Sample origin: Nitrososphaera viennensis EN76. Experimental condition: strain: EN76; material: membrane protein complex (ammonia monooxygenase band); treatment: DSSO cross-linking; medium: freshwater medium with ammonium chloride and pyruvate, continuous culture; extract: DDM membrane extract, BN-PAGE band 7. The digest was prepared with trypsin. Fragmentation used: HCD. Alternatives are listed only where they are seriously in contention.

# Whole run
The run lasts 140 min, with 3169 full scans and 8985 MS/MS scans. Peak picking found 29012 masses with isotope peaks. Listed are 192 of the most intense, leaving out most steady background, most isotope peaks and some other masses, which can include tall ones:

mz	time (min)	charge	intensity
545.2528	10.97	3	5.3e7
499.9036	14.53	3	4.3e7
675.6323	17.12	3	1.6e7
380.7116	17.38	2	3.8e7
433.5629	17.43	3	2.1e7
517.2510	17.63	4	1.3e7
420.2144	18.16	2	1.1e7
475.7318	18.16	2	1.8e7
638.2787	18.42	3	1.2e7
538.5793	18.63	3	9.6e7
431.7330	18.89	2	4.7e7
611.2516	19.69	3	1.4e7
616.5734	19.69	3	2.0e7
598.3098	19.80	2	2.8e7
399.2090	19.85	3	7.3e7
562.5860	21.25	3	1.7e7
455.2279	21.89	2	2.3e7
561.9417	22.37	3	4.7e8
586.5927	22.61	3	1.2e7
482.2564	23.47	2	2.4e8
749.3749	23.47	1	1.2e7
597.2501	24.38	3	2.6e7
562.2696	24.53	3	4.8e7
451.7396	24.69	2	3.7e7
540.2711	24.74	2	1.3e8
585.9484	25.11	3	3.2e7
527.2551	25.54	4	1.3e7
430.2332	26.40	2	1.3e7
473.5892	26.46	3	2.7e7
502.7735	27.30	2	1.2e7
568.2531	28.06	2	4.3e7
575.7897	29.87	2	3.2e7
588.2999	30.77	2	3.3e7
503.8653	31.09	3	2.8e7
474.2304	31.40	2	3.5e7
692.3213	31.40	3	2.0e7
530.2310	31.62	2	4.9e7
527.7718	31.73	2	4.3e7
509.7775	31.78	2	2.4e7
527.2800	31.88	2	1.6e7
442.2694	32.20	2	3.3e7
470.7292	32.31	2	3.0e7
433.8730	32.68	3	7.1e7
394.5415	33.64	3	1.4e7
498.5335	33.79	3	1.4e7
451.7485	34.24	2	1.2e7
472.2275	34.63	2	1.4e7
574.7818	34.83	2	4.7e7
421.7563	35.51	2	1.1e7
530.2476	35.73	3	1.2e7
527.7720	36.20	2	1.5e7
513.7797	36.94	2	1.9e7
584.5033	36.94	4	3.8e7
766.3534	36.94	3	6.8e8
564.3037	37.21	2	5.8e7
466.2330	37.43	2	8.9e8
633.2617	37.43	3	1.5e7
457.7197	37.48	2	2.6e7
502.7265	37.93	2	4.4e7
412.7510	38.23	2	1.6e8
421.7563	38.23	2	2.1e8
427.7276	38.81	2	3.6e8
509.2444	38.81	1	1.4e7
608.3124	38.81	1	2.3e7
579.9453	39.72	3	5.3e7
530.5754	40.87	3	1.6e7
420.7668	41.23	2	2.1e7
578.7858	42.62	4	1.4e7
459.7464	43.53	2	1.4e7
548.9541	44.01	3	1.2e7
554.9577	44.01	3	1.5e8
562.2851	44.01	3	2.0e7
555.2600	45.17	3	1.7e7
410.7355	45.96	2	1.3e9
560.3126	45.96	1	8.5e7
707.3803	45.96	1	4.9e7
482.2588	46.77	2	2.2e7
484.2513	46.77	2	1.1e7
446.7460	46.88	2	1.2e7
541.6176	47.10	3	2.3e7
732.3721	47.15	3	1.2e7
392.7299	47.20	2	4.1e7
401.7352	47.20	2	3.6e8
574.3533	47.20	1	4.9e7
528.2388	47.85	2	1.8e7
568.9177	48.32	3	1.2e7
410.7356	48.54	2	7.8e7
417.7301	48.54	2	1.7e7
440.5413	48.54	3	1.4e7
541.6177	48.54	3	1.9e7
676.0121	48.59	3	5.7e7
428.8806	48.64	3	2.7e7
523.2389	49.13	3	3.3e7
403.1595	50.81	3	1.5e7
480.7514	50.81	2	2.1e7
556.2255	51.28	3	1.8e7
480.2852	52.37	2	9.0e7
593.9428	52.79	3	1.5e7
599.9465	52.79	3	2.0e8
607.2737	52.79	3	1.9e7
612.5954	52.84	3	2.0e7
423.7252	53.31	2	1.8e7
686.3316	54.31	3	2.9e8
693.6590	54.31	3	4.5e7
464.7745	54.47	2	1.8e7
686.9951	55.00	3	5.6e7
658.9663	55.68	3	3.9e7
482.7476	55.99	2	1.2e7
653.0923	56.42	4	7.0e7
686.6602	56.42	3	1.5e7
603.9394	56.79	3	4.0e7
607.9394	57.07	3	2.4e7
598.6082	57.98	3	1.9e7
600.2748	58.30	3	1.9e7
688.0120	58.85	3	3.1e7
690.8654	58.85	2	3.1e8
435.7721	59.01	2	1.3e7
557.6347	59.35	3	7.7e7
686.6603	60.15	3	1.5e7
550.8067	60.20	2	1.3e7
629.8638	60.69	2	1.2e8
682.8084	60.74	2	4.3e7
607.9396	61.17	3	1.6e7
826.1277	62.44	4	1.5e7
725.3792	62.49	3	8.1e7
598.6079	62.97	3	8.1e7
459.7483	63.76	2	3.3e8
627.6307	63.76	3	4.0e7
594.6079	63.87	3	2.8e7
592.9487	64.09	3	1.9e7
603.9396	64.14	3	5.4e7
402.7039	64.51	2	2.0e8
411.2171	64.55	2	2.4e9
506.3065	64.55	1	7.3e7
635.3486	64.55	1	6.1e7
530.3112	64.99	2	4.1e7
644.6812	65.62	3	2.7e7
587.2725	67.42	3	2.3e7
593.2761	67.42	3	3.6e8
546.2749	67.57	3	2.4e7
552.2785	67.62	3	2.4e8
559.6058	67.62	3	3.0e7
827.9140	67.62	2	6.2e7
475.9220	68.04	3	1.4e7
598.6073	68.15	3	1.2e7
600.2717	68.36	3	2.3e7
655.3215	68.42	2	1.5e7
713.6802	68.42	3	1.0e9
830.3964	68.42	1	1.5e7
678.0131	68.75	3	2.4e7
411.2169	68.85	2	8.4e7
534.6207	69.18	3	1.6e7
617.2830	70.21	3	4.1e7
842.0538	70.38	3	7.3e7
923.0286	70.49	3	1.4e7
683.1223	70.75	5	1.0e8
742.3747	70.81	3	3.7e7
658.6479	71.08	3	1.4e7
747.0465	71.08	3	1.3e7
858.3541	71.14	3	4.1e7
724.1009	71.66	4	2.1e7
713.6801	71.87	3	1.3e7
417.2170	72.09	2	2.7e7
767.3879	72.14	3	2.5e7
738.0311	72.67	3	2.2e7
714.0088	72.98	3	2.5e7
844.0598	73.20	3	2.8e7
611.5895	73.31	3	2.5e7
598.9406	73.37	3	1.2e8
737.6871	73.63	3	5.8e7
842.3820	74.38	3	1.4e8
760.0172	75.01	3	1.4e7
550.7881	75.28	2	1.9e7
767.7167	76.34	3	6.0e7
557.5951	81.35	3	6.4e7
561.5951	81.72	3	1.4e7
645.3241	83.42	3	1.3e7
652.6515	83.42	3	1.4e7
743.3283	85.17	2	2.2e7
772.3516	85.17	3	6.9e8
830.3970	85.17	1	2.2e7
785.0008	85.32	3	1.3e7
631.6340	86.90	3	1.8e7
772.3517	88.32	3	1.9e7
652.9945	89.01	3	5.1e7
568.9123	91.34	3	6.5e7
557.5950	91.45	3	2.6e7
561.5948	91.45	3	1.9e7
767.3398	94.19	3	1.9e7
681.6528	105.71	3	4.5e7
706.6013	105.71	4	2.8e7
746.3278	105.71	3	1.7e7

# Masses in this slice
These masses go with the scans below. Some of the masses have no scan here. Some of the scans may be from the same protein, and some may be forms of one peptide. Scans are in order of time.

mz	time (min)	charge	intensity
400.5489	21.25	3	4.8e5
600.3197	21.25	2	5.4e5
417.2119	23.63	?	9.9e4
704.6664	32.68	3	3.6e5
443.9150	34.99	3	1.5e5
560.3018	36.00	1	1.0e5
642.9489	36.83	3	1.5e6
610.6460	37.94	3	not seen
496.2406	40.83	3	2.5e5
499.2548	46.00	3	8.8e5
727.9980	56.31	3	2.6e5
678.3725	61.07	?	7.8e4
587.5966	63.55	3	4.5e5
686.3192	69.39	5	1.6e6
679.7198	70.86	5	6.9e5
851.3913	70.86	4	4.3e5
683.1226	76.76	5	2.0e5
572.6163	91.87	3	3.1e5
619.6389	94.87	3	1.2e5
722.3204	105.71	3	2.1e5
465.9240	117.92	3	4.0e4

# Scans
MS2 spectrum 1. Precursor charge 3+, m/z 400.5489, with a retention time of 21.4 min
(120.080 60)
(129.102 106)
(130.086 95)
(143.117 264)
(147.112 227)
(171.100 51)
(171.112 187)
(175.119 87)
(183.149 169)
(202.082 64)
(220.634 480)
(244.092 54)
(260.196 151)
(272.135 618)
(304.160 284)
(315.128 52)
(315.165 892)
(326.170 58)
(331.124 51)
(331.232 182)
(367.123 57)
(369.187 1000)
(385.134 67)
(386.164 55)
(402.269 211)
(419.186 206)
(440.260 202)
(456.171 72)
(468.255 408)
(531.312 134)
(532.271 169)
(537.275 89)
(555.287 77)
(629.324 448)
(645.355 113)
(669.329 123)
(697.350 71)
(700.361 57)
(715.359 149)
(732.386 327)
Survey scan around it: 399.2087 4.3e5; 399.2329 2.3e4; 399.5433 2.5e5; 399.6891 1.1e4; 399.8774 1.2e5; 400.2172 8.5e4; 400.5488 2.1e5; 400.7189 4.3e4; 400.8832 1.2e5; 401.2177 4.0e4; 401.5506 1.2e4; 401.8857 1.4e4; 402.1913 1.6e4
Marked peaks: 129.102 [y1-H2O] | 130.086 [y1-NH3] | 147.112 [y1] | 202.082 [internal SN] | 244.092 [internal NE] | 260.196 [y2] | 272.135 [b2] | 315.128 [internal NEA] | 331.124 [internal SNE] | 331.232 [y3] | 369.187 [b3] | 386.164 [internal NEAA] | 402.269 [y4] | 440.260 [a4] | 468.255 [b4] | 531.312 [y5] | 537.275 [b5-H2O] | 555.287 [b5] | 645.355 [y6] | 669.329 [b6] | 715.359 [y7-NH3] | 732.386 [y7]
Best match: RDPVSNEAAIK
Est. probability: 99%
Close rivals: none

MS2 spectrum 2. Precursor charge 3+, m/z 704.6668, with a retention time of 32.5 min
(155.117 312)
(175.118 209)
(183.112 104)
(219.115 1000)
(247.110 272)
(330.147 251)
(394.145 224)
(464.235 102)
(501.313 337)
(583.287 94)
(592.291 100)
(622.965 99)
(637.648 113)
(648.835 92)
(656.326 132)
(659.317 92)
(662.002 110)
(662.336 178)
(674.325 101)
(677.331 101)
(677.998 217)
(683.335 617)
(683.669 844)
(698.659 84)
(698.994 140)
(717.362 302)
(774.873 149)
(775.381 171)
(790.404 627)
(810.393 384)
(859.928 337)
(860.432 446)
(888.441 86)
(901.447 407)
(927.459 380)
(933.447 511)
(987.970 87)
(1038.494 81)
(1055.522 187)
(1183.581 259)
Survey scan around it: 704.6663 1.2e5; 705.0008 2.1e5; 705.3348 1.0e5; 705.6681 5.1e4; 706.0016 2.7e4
Marked peaks: 175.118 [y1] | 183.112 [b2-CH4SO] | 219.115 [a2] | 247.110 [b2] | 330.147 [b3-CH4SO] | 394.145 [b3] | 464.235 [y8++] | 501.313 [y4] | 583.287 [y10-H2O++] | 592.291 [y10++] | 648.835 [y11++] | 683.335 [precursor-CH4SO+++] | 683.669 [precursor-CH4SO+++ 13C] | 698.659 [precursor-H2O+++] | 698.994 [precursor-NH3+++] | 717.362 [y12++] | 774.873 [y13++] | 775.381 [y13++ 13C] | 790.404 [y7] | 810.393 [y14++] | 859.928 [y15++] | 860.432 [y15++ 13C] | 901.447 [y16-CH4SO++] | 927.459 [y8] | 933.447 [y16++] | 1038.494 [y9-NH3] | 1055.522 [y9] | 1183.581 [y10]
Best match: M[Oxidation]VM[Oxidation]VADHLQQHSSDVQVR
Est. probability: 99%
Close rivals: none

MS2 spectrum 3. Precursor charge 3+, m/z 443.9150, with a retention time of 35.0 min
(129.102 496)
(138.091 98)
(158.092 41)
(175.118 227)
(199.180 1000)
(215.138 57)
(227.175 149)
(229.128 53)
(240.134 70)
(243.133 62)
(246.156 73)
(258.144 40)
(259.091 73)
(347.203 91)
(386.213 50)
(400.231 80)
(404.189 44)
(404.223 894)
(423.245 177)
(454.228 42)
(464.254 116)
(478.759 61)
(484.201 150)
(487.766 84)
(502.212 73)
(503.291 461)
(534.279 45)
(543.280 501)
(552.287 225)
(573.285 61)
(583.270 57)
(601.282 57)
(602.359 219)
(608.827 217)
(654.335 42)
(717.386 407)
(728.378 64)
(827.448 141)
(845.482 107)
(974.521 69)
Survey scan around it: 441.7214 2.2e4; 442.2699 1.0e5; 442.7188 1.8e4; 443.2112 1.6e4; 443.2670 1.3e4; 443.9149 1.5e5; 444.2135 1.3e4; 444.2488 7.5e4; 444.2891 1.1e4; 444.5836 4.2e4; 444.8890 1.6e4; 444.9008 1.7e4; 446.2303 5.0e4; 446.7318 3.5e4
Marked peaks: 158.092 [y1-NH3] | 175.118 [y1] | 199.180 [a2] | 215.138 [internal IE-CO] | 227.175 [b2] | 229.128 [y2-NH3] | 240.134 [internal EK-H2O] | 243.133 [internal IE] | 246.156 [y2] | 258.144 [internal EK] | 259.091 [internal EE] | 347.203 [y3] | 386.213 [y4-H2O] | 404.223 [y4] | 423.245 [y8++] | 478.759 [y9-H2O++] | 487.766 [y9++] | 502.212 [internal EEKD] | 503.291 [y5] | 534.279 [b10-NH3++] | 543.280 [y10-H2O++] | 552.287 [y10++] | 602.359 [y6] | 608.827 [y11++] | 717.386 [y7] | 728.378 [b6] | 827.448 [b7] | 845.482 [y8] | 974.521 [y9]
Best match: LIEEKDVVGTAR
Est. probability: 99%
Close rivals: none

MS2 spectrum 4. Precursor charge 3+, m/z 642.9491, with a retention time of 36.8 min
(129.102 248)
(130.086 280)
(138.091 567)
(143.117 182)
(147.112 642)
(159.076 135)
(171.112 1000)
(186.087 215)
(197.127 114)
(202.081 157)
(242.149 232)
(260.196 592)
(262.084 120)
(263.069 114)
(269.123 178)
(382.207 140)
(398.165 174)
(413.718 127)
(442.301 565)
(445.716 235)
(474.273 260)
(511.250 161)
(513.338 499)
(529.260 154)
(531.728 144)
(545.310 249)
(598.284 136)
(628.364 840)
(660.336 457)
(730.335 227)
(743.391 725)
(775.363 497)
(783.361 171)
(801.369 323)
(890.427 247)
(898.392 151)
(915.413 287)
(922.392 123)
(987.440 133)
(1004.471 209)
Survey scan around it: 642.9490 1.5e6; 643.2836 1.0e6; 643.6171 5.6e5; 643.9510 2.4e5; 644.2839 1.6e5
Marked peaks: nothing assigned
Best match: unassigned

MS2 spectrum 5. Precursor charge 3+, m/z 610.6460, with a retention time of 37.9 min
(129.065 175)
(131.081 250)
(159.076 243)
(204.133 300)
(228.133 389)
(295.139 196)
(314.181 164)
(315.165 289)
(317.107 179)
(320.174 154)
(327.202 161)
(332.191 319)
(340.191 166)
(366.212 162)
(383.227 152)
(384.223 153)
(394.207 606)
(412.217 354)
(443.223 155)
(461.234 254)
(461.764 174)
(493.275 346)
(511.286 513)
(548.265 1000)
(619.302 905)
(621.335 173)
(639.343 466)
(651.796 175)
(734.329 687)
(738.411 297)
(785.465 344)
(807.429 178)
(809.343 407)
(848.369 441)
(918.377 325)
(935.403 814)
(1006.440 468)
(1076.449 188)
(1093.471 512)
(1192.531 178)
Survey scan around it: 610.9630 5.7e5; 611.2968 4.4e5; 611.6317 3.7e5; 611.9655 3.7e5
Marked peaks: 461.764 [b8++] | 785.465 [b7] | 809.343 [y7]
Best match: SRPVVFVHVSGPM[Dioxidation]ETR
Est. probability: 35%
Close rivals: none

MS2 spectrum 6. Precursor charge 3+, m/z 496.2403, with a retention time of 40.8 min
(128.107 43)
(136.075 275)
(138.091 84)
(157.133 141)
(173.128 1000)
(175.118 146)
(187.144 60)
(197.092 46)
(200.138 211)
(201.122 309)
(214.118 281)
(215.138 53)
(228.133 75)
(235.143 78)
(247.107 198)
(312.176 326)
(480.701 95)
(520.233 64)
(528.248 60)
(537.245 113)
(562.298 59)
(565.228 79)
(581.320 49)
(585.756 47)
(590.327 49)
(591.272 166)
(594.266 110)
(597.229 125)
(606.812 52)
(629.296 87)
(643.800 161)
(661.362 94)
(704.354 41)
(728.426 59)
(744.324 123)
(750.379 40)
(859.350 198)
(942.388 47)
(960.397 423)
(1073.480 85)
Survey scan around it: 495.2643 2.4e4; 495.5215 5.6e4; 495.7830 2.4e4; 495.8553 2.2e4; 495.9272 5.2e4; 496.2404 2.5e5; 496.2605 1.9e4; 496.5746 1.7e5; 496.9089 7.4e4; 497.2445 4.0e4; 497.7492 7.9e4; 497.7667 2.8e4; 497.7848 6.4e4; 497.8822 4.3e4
Marked peaks: 173.128 [a2] | 175.118 [y1] | 187.144 [internal IT-CO] | 200.138 [internal NI-CO] | 201.122 [b2] | 214.118 [internal VN] | 215.138 [internal IT] | 228.133 [internal NI] | 312.176 [y2] | 480.701 [y8++] | 528.248 [y4] | 537.245 [y9++] | 585.756 [y10-NH3++] | 594.266 [y10++] | 629.296 [y5] | 643.800 [y11++] | 744.324 [y6] | 859.350 [y7] | 942.388 [y8-H2O] | 960.397 [y8] | 1073.480 [y9]
Best match: SIVNITDDTTDHR
Est. probability: 99%
Close rivals: none

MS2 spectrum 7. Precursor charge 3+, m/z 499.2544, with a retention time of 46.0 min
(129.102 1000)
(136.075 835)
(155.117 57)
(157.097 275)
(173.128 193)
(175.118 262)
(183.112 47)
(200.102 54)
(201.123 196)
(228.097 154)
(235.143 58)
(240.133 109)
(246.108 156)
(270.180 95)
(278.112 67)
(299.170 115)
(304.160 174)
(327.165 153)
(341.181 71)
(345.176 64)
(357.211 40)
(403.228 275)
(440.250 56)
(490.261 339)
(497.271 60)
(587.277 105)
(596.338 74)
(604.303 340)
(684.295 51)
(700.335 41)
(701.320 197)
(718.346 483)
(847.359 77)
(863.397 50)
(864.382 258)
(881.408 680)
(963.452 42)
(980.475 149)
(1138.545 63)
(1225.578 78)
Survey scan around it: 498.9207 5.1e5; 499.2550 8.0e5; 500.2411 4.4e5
Marked peaks: 129.102 [a2] | 136.075 [Imm-Y] | 157.097 [b2] | 173.128 [internal IS-CO] | 175.118 [y1] | 183.112 [internal IS-H2O] | 201.123 [internal IS] | 228.097 [internal SGT-H2O] | 246.108 [internal SGT] | 270.180 [b3] | 278.112 [internal YN] | 304.160 [y2] | 345.176 [internal SGTV] | 357.211 [b4] | 403.228 [y3] | 490.261 [y4] | 497.271 [b6-H2O] | 587.277 [y5-NH3] | 596.338 [b7-H2O] | 604.303 [y5] | 700.335 [y6-H2O] | 701.320 [y6-NH3] | 718.346 [y6] | 863.397 [y7-H2O] | 864.382 [y7-NH3] | 881.408 [y7] | 963.452 [y8-NH3] | 980.475 [y8] | 1138.545 [y10] | 1225.578 [y11]
Best match: GVISGTVYNNSVER via the M+1 peak
Est. probability: 99%
Close rivals: none

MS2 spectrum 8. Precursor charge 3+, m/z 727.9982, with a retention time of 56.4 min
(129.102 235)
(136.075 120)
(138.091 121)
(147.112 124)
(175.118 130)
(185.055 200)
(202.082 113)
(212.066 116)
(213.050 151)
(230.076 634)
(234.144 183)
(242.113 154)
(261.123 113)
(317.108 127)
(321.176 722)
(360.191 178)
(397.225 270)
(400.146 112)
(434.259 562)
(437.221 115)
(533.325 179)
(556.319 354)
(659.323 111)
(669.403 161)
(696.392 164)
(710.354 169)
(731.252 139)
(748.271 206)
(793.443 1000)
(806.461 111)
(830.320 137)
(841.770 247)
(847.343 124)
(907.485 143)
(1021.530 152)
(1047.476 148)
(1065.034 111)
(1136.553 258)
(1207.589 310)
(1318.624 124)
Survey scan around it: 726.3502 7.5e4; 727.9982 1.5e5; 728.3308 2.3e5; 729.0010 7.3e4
Marked peaks: 129.102 [y1-H2O] | 136.075 [Imm-Y] | 147.112 [y1] | 202.082 [a2] | 212.066 [b2-H2O] | 213.050 [b2-NH3] | 230.076 [b2] | 234.144 [y2] | 261.123 [internal PY] | 317.108 [b3] | 321.176 [y3] | 360.191 [internal PYV] | 397.225 [y7++] | 400.146 [b4-H2O] | 434.259 [y4] | 533.325 [y5] | 659.323 [y12-H2O++] | 696.392 [y6] | 731.252 [b8-NH3] | 748.271 [b8] | 793.443 [y7] | 830.320 [b9-NH3] | 847.343 [b9] | 907.485 [y8] | 1021.530 [y9] | 1136.553 [y10] | 1207.589 [y11] | 1318.624 [y12-NH3]
Best match: DNSTDSAGVQADNNPYVISSK
Est. probability: 99%
Close rivals: none

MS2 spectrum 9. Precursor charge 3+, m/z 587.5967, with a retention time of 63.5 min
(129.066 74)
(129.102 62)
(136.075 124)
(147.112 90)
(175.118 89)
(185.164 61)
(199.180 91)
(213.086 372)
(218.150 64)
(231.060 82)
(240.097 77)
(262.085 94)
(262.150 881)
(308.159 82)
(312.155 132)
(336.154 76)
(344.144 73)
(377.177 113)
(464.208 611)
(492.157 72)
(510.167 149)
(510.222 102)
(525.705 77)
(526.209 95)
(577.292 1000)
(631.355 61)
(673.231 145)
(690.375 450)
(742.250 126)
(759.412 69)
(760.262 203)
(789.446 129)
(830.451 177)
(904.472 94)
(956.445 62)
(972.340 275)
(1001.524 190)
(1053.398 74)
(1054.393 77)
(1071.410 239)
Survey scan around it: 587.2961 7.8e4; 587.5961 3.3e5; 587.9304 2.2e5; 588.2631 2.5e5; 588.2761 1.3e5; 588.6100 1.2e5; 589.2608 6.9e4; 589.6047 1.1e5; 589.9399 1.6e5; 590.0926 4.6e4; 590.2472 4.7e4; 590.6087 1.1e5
Marked peaks: 136.075 [Imm-Y] | 175.118 [y1] | 213.086 [internal PD] | 262.085 [b2] | 262.150 [y2] | 312.155 [internal PDV] | 377.177 [y3] | 464.208 [y4] | 492.157 [b4-H2O] | 510.167 [b4] | 577.292 [y5] | 673.231 [b5] | 690.375 [y6] | 742.250 [b6-H2O] | 760.262 [b6] | 789.446 [y7] | 904.472 [y8] | 972.340 [b8] | 1001.524 [y9] | 1053.398 [b9-H2O] | 1054.393 [b9-NH3] | 1071.410 [b9]
Best match: NM[Oxidation]TM[Oxidation]YSPDVILSDSR
Est. probability: 99%
Close rivals: none

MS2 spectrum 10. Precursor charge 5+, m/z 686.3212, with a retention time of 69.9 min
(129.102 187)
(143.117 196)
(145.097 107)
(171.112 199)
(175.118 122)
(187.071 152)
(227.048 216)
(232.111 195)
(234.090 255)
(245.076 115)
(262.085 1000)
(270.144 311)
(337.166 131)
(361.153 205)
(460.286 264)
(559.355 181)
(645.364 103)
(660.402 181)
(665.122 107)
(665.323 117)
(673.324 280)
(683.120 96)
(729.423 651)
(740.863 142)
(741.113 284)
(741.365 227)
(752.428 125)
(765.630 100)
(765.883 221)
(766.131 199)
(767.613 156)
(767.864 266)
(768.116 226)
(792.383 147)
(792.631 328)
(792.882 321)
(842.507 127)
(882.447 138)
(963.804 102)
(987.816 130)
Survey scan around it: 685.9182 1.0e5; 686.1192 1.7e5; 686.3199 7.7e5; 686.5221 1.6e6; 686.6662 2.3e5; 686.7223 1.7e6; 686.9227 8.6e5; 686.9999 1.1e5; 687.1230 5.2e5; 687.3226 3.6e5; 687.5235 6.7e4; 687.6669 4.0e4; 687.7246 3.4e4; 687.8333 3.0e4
Marked peaks: 175.118 [y1] | 234.090 [a2] | 262.085 [b2] | 361.153 [b3] | 460.286 [y4] | 559.355 [y5] | 660.402 [y6]
Best match: TC[Carbamidomethyl]VADESAENC[Carbamidomethyl]DKSLH[Oxidation]TLFGDKLC[Carbamidomethyl]TVATLR
Est. probability: 30%
Close rivals: none

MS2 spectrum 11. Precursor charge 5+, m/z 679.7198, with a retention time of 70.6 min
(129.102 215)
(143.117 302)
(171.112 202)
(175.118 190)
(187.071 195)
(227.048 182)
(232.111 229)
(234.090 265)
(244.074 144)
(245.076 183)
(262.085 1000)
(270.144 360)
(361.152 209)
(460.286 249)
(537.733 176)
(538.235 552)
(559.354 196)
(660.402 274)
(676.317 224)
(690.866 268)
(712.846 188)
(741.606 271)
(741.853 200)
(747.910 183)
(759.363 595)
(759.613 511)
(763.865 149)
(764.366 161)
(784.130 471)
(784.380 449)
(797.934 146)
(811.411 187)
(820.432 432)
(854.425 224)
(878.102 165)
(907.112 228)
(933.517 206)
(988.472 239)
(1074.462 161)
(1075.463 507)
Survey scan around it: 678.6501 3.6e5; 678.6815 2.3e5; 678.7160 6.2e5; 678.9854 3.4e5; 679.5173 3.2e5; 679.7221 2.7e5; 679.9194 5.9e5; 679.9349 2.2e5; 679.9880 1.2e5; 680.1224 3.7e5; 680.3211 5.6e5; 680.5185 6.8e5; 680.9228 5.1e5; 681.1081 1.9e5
Marked peaks: 143.117 [internal VA-CO] | 171.112 [internal VA] | 175.118 [y1] | 187.071 [internal AD] | 234.090 [a2] | 244.074 [b2-H2O] | 245.076 [internal DE] | 262.085 [b2] | 361.152 [b3] | 460.286 [y4] | 559.354 [y5] | 660.402 [y6] | 676.317 [precursor-NH3^5] | 690.866 [y12++] | 797.934 [y14++] | 811.411 [y21+++] | 820.432 [y7] | 854.425 [y22+++] | 878.102 [y23+++] | 907.112 [y24+++] | 933.517 [y8] | 988.472 [y26+++]
Best match: TC[Carbamidomethyl]VADESAEN[Ammonia-loss]C[Carbamidomethyl]DKSLHTLFGDKLC[Carbamidomethyl]TVATLR
Est. probability: 60%
Close rivals: none

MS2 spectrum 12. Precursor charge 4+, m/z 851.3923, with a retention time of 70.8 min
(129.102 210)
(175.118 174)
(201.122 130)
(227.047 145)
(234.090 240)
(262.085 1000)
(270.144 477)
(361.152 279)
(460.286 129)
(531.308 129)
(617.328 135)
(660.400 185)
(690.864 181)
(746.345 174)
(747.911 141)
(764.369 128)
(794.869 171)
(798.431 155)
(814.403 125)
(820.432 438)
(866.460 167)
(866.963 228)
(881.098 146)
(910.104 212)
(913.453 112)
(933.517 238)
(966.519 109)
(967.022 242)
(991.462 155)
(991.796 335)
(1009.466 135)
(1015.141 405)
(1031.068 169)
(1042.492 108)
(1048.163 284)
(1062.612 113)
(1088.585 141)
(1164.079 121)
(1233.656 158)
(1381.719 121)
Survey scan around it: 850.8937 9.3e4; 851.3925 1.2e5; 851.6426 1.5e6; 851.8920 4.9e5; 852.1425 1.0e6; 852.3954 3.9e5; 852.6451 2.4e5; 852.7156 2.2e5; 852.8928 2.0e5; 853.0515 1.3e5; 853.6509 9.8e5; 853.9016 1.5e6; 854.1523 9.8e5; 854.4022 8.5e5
Marked peaks: 175.118 [y1] | 201.122 [internal SL] | 234.090 [a2] | 262.085 [b2] | 361.152 [b3] | 460.286 [y4] | 531.308 [y9++] | 617.328 [y11++] | 660.400 [y6] | 690.864 [y12++] | 820.432 [y7] | 866.460 [y15++] | 866.963 [y15++ 13C] | 933.517 [y8] | 966.519 [y17++] | 967.022 [y17++ 13C] | 1233.656 [y11]
Best match: TC[Carbamidomethyl]VADESAENC[Trioxidation]DKSLHTLFGDKLC[Carbamidomethyl]TVATLR
Est. probability: 35%
Close rivals: none

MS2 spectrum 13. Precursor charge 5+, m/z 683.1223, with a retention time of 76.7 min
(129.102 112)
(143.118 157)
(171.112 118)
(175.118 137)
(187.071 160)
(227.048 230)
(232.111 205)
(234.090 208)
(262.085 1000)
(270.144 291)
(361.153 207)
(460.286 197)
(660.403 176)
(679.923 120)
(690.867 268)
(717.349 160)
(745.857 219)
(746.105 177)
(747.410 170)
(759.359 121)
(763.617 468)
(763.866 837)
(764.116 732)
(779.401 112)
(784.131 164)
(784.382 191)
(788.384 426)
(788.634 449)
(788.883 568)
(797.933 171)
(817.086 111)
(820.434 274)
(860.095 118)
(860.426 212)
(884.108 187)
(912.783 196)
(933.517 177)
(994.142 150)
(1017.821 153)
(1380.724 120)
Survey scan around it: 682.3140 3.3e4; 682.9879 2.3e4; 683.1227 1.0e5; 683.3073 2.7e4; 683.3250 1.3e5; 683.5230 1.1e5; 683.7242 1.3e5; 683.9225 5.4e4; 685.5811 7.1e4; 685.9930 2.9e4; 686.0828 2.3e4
Marked peaks: 175.118 [y1] | 234.090 [a2] | 262.085 [b2] | 361.153 [b3] | 460.286 [y4] | 660.403 [y6] | 690.867 [y12++] | 747.410 [y13++] | 797.933 [y14++] | 817.086 [y21+++] | 820.434 [y7] | 860.095 [y22+++] | 860.426 [y22+++ 13C] | 912.783 [y24+++] | 933.517 [y8] | 994.142 [y26+++] | 1017.821 [y27+++] | 1380.724 [y12]
Best match: TC[Carbamidomethyl]VADESAENC[Carbamidomethyl]DKSLHTLFGDKLC[Carbamidomethyl]TVATLR
Est. probability: 90%
Close rivals: none

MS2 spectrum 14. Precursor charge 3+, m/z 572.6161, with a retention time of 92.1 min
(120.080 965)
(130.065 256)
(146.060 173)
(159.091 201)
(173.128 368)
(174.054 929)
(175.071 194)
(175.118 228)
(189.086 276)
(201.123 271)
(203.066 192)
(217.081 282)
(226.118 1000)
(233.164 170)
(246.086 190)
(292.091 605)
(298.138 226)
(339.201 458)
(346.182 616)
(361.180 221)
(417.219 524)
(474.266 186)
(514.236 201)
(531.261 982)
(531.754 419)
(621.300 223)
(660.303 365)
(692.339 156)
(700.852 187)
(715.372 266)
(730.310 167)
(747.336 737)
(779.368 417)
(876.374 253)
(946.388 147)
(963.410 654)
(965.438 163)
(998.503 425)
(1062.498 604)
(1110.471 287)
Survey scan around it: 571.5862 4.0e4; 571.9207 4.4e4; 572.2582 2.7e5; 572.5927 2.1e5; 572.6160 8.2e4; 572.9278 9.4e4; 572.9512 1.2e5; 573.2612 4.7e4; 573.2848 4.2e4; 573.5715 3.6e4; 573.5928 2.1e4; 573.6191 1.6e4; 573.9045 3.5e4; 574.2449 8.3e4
Marked peaks: 159.091 [Imm-W] | 175.071 [a2] | 175.118 [y1] | 203.066 [b2] | 298.138 [b3-H2O] | 339.201 [internal LPQ] | 361.180 [y3] | 474.266 [y4] | 531.754 [y9++] | 621.300 [y5] | 692.339 [y6] | 700.852 [y12++] | 715.372 [y7-CH4SO] | 779.368 [y7] | 965.438 [y8] | 998.503 [y9-CH4SO] | 1062.498 [y9]
Best match: DSLPQLPWSAM[Oxidation]LGER
Est. probability: 99%
Close rivals: none

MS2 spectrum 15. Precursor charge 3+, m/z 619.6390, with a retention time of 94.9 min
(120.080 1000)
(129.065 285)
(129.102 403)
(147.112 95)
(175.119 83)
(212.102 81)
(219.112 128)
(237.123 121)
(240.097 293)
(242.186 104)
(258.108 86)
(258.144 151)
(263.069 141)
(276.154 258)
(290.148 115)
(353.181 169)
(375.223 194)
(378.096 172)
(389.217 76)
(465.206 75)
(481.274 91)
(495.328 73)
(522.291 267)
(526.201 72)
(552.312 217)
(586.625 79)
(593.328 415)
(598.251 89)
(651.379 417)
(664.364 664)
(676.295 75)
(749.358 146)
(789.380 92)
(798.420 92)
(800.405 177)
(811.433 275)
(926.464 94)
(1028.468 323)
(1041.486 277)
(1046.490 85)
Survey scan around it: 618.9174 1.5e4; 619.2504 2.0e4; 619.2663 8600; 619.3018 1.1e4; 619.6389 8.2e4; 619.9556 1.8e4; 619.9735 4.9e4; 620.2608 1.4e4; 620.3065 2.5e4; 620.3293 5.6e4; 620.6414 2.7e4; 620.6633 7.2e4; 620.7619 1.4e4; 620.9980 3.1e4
Marked peaks: 120.080 [Imm-F] | 129.102 [y1-H2O] | 147.112 [y1] | 219.112 [internal FA] | 240.097 [b2-H2O] | 242.186 [internal LK] | 258.108 [b2] | 258.144 [y2-H2O] | 263.069 [internal M[Oxidation]D] | 276.154 [y2] | 290.148 [internal FAA] | 353.181 [b3-H2O] | 375.223 [y3] | 378.096 [internal M[Oxidation]DD] | 389.217 [internal AAFV] | 481.274 [b4-H2O] | 522.291 [y4] | 552.312 [b5-H2O] | 593.328 [y5] | 651.379 [b6-H2O] | 664.364 [y6] | 798.420 [b7-H2O] | 800.405 [y14++] | 811.433 [y7] | 926.464 [y8] | 1028.468 [b9-H2O] | 1041.486 [y9] | 1046.490 [b9]
Best match: EQLKAVM[Oxidation]DDFAAFVEK
Est. probability: 99%
Close rivals: none

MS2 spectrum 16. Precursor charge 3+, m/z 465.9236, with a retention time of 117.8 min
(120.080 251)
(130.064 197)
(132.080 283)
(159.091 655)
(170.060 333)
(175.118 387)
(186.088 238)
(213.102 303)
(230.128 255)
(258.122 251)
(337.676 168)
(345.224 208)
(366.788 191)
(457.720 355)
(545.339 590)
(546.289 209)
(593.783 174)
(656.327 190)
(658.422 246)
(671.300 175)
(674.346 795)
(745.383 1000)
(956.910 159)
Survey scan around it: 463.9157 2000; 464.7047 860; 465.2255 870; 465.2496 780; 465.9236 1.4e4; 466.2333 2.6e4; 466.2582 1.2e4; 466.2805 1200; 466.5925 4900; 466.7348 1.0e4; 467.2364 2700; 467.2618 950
Marked peaks: 120.080 [Imm-F] | 175.118 [y1] | 186.088 [b2] | 345.224 [y3] | 545.339 [y5] | 658.422 [y6]
Best match: NAFYEILSILGR
Est. probability: 90%
Close rivals: none

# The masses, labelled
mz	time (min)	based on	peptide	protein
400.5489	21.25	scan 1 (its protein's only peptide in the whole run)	RDPVSNEAAIK	nuoN (rests on one peptide)
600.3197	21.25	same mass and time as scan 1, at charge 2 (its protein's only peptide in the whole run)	RDPVSNEAAIK	nuoN (rests on one peptide)
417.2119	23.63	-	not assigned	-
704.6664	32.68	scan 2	M[Oxidation]VM[Oxidation]VADHLQQHSSDVQVR	Putative glycosyltransferase (A0A060HM41)
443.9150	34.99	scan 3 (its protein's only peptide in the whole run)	LIEEKDVVGTAR	HTH arsR-type domain-containing protein (A0A060HIU8) (rests on one peptide)
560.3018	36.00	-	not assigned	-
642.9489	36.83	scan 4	not assigned	-
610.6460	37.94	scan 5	SRPVVFVHVSGPM[Dioxidation]ETR (only a guess)	Putative glycosyltransferase (A0A060HM41), if the peptide is right
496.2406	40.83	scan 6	SIVNITDDTTDHR	Uncharacterized protein (A0A060HKG3)
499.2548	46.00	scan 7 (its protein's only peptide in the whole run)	GVISGTVYNNSVER via the M+1 peak	Uncharacterized protein (A0A060HFQ5) (rests on one peptide)
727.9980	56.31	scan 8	DNSTDSAGVQADNNPYVISSK	Uncharacterized protein (A0A060HKG3)
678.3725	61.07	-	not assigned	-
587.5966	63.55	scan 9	NM[Oxidation]TM[Oxidation]YSPDVILSDSR	Putative glycosyltransferase (A0A060HM41)
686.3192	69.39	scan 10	TC[Carbamidomethyl]VADESAENC[Carbamidomethyl]DKSLH[Oxidation]TLFGDKLC[Carbamidomethyl]TVATLR (only a guess)	ALB of Homo sapiens, a contaminant, if the peptide is right
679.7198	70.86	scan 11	TC[Carbamidomethyl]VADESAEN[Ammonia-loss]C[Carbamidomethyl]DKSLHTLFGDKLC[Carbamidomethyl]TVATLR (uncertain)	ALB of Homo sapiens, a contaminant, if the peptide is right
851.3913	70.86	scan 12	TC[Carbamidomethyl]VADESAENC[Trioxidation]DKSLHTLFGDKLC[Carbamidomethyl]TVATLR (only a guess)	ALB of Homo sapiens, a contaminant, if the peptide is right
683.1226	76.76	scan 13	TC[Carbamidomethyl]VADESAENC[Carbamidomethyl]DKSLHTLFGDKLC[Carbamidomethyl]TVATLR	ALB of Homo sapiens, a contaminant
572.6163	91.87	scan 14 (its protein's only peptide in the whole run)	DSLPQLPWSAM[Oxidation]LGER	Uncharacterized protein (A0A060HFY2) (rests on one peptide)
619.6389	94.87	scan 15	EQLKAVM[Oxidation]DDFAAFVEK	ALB of Homo sapiens, a contaminant
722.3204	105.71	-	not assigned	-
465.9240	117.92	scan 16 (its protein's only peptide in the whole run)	NAFYEILSILGR	dpo (rests on one peptide)

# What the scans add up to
- Scans 2 and 9: 2 peptides of Putative glycosyltransferase (NVIE_004520, A0A060HM41). These scans cover residues 19-36 and 96-110 of its 396 residues. Scan 5 may belong here too.
- Scans 6 and 8: 2 peptides of Uncharacterized protein (NVIE_015150, A0A060HKG3). These scans cover residues 256-276 and 510-522 of its 570 residues.
- Scans 13 and 15: 2 peptides of Albumin (ALB, P02768, Homo sapiens), a common contaminant. These scans cover residues 76-105 and 566-581 of its 609 residues. Scans 10, 11 and 12 may belong here too.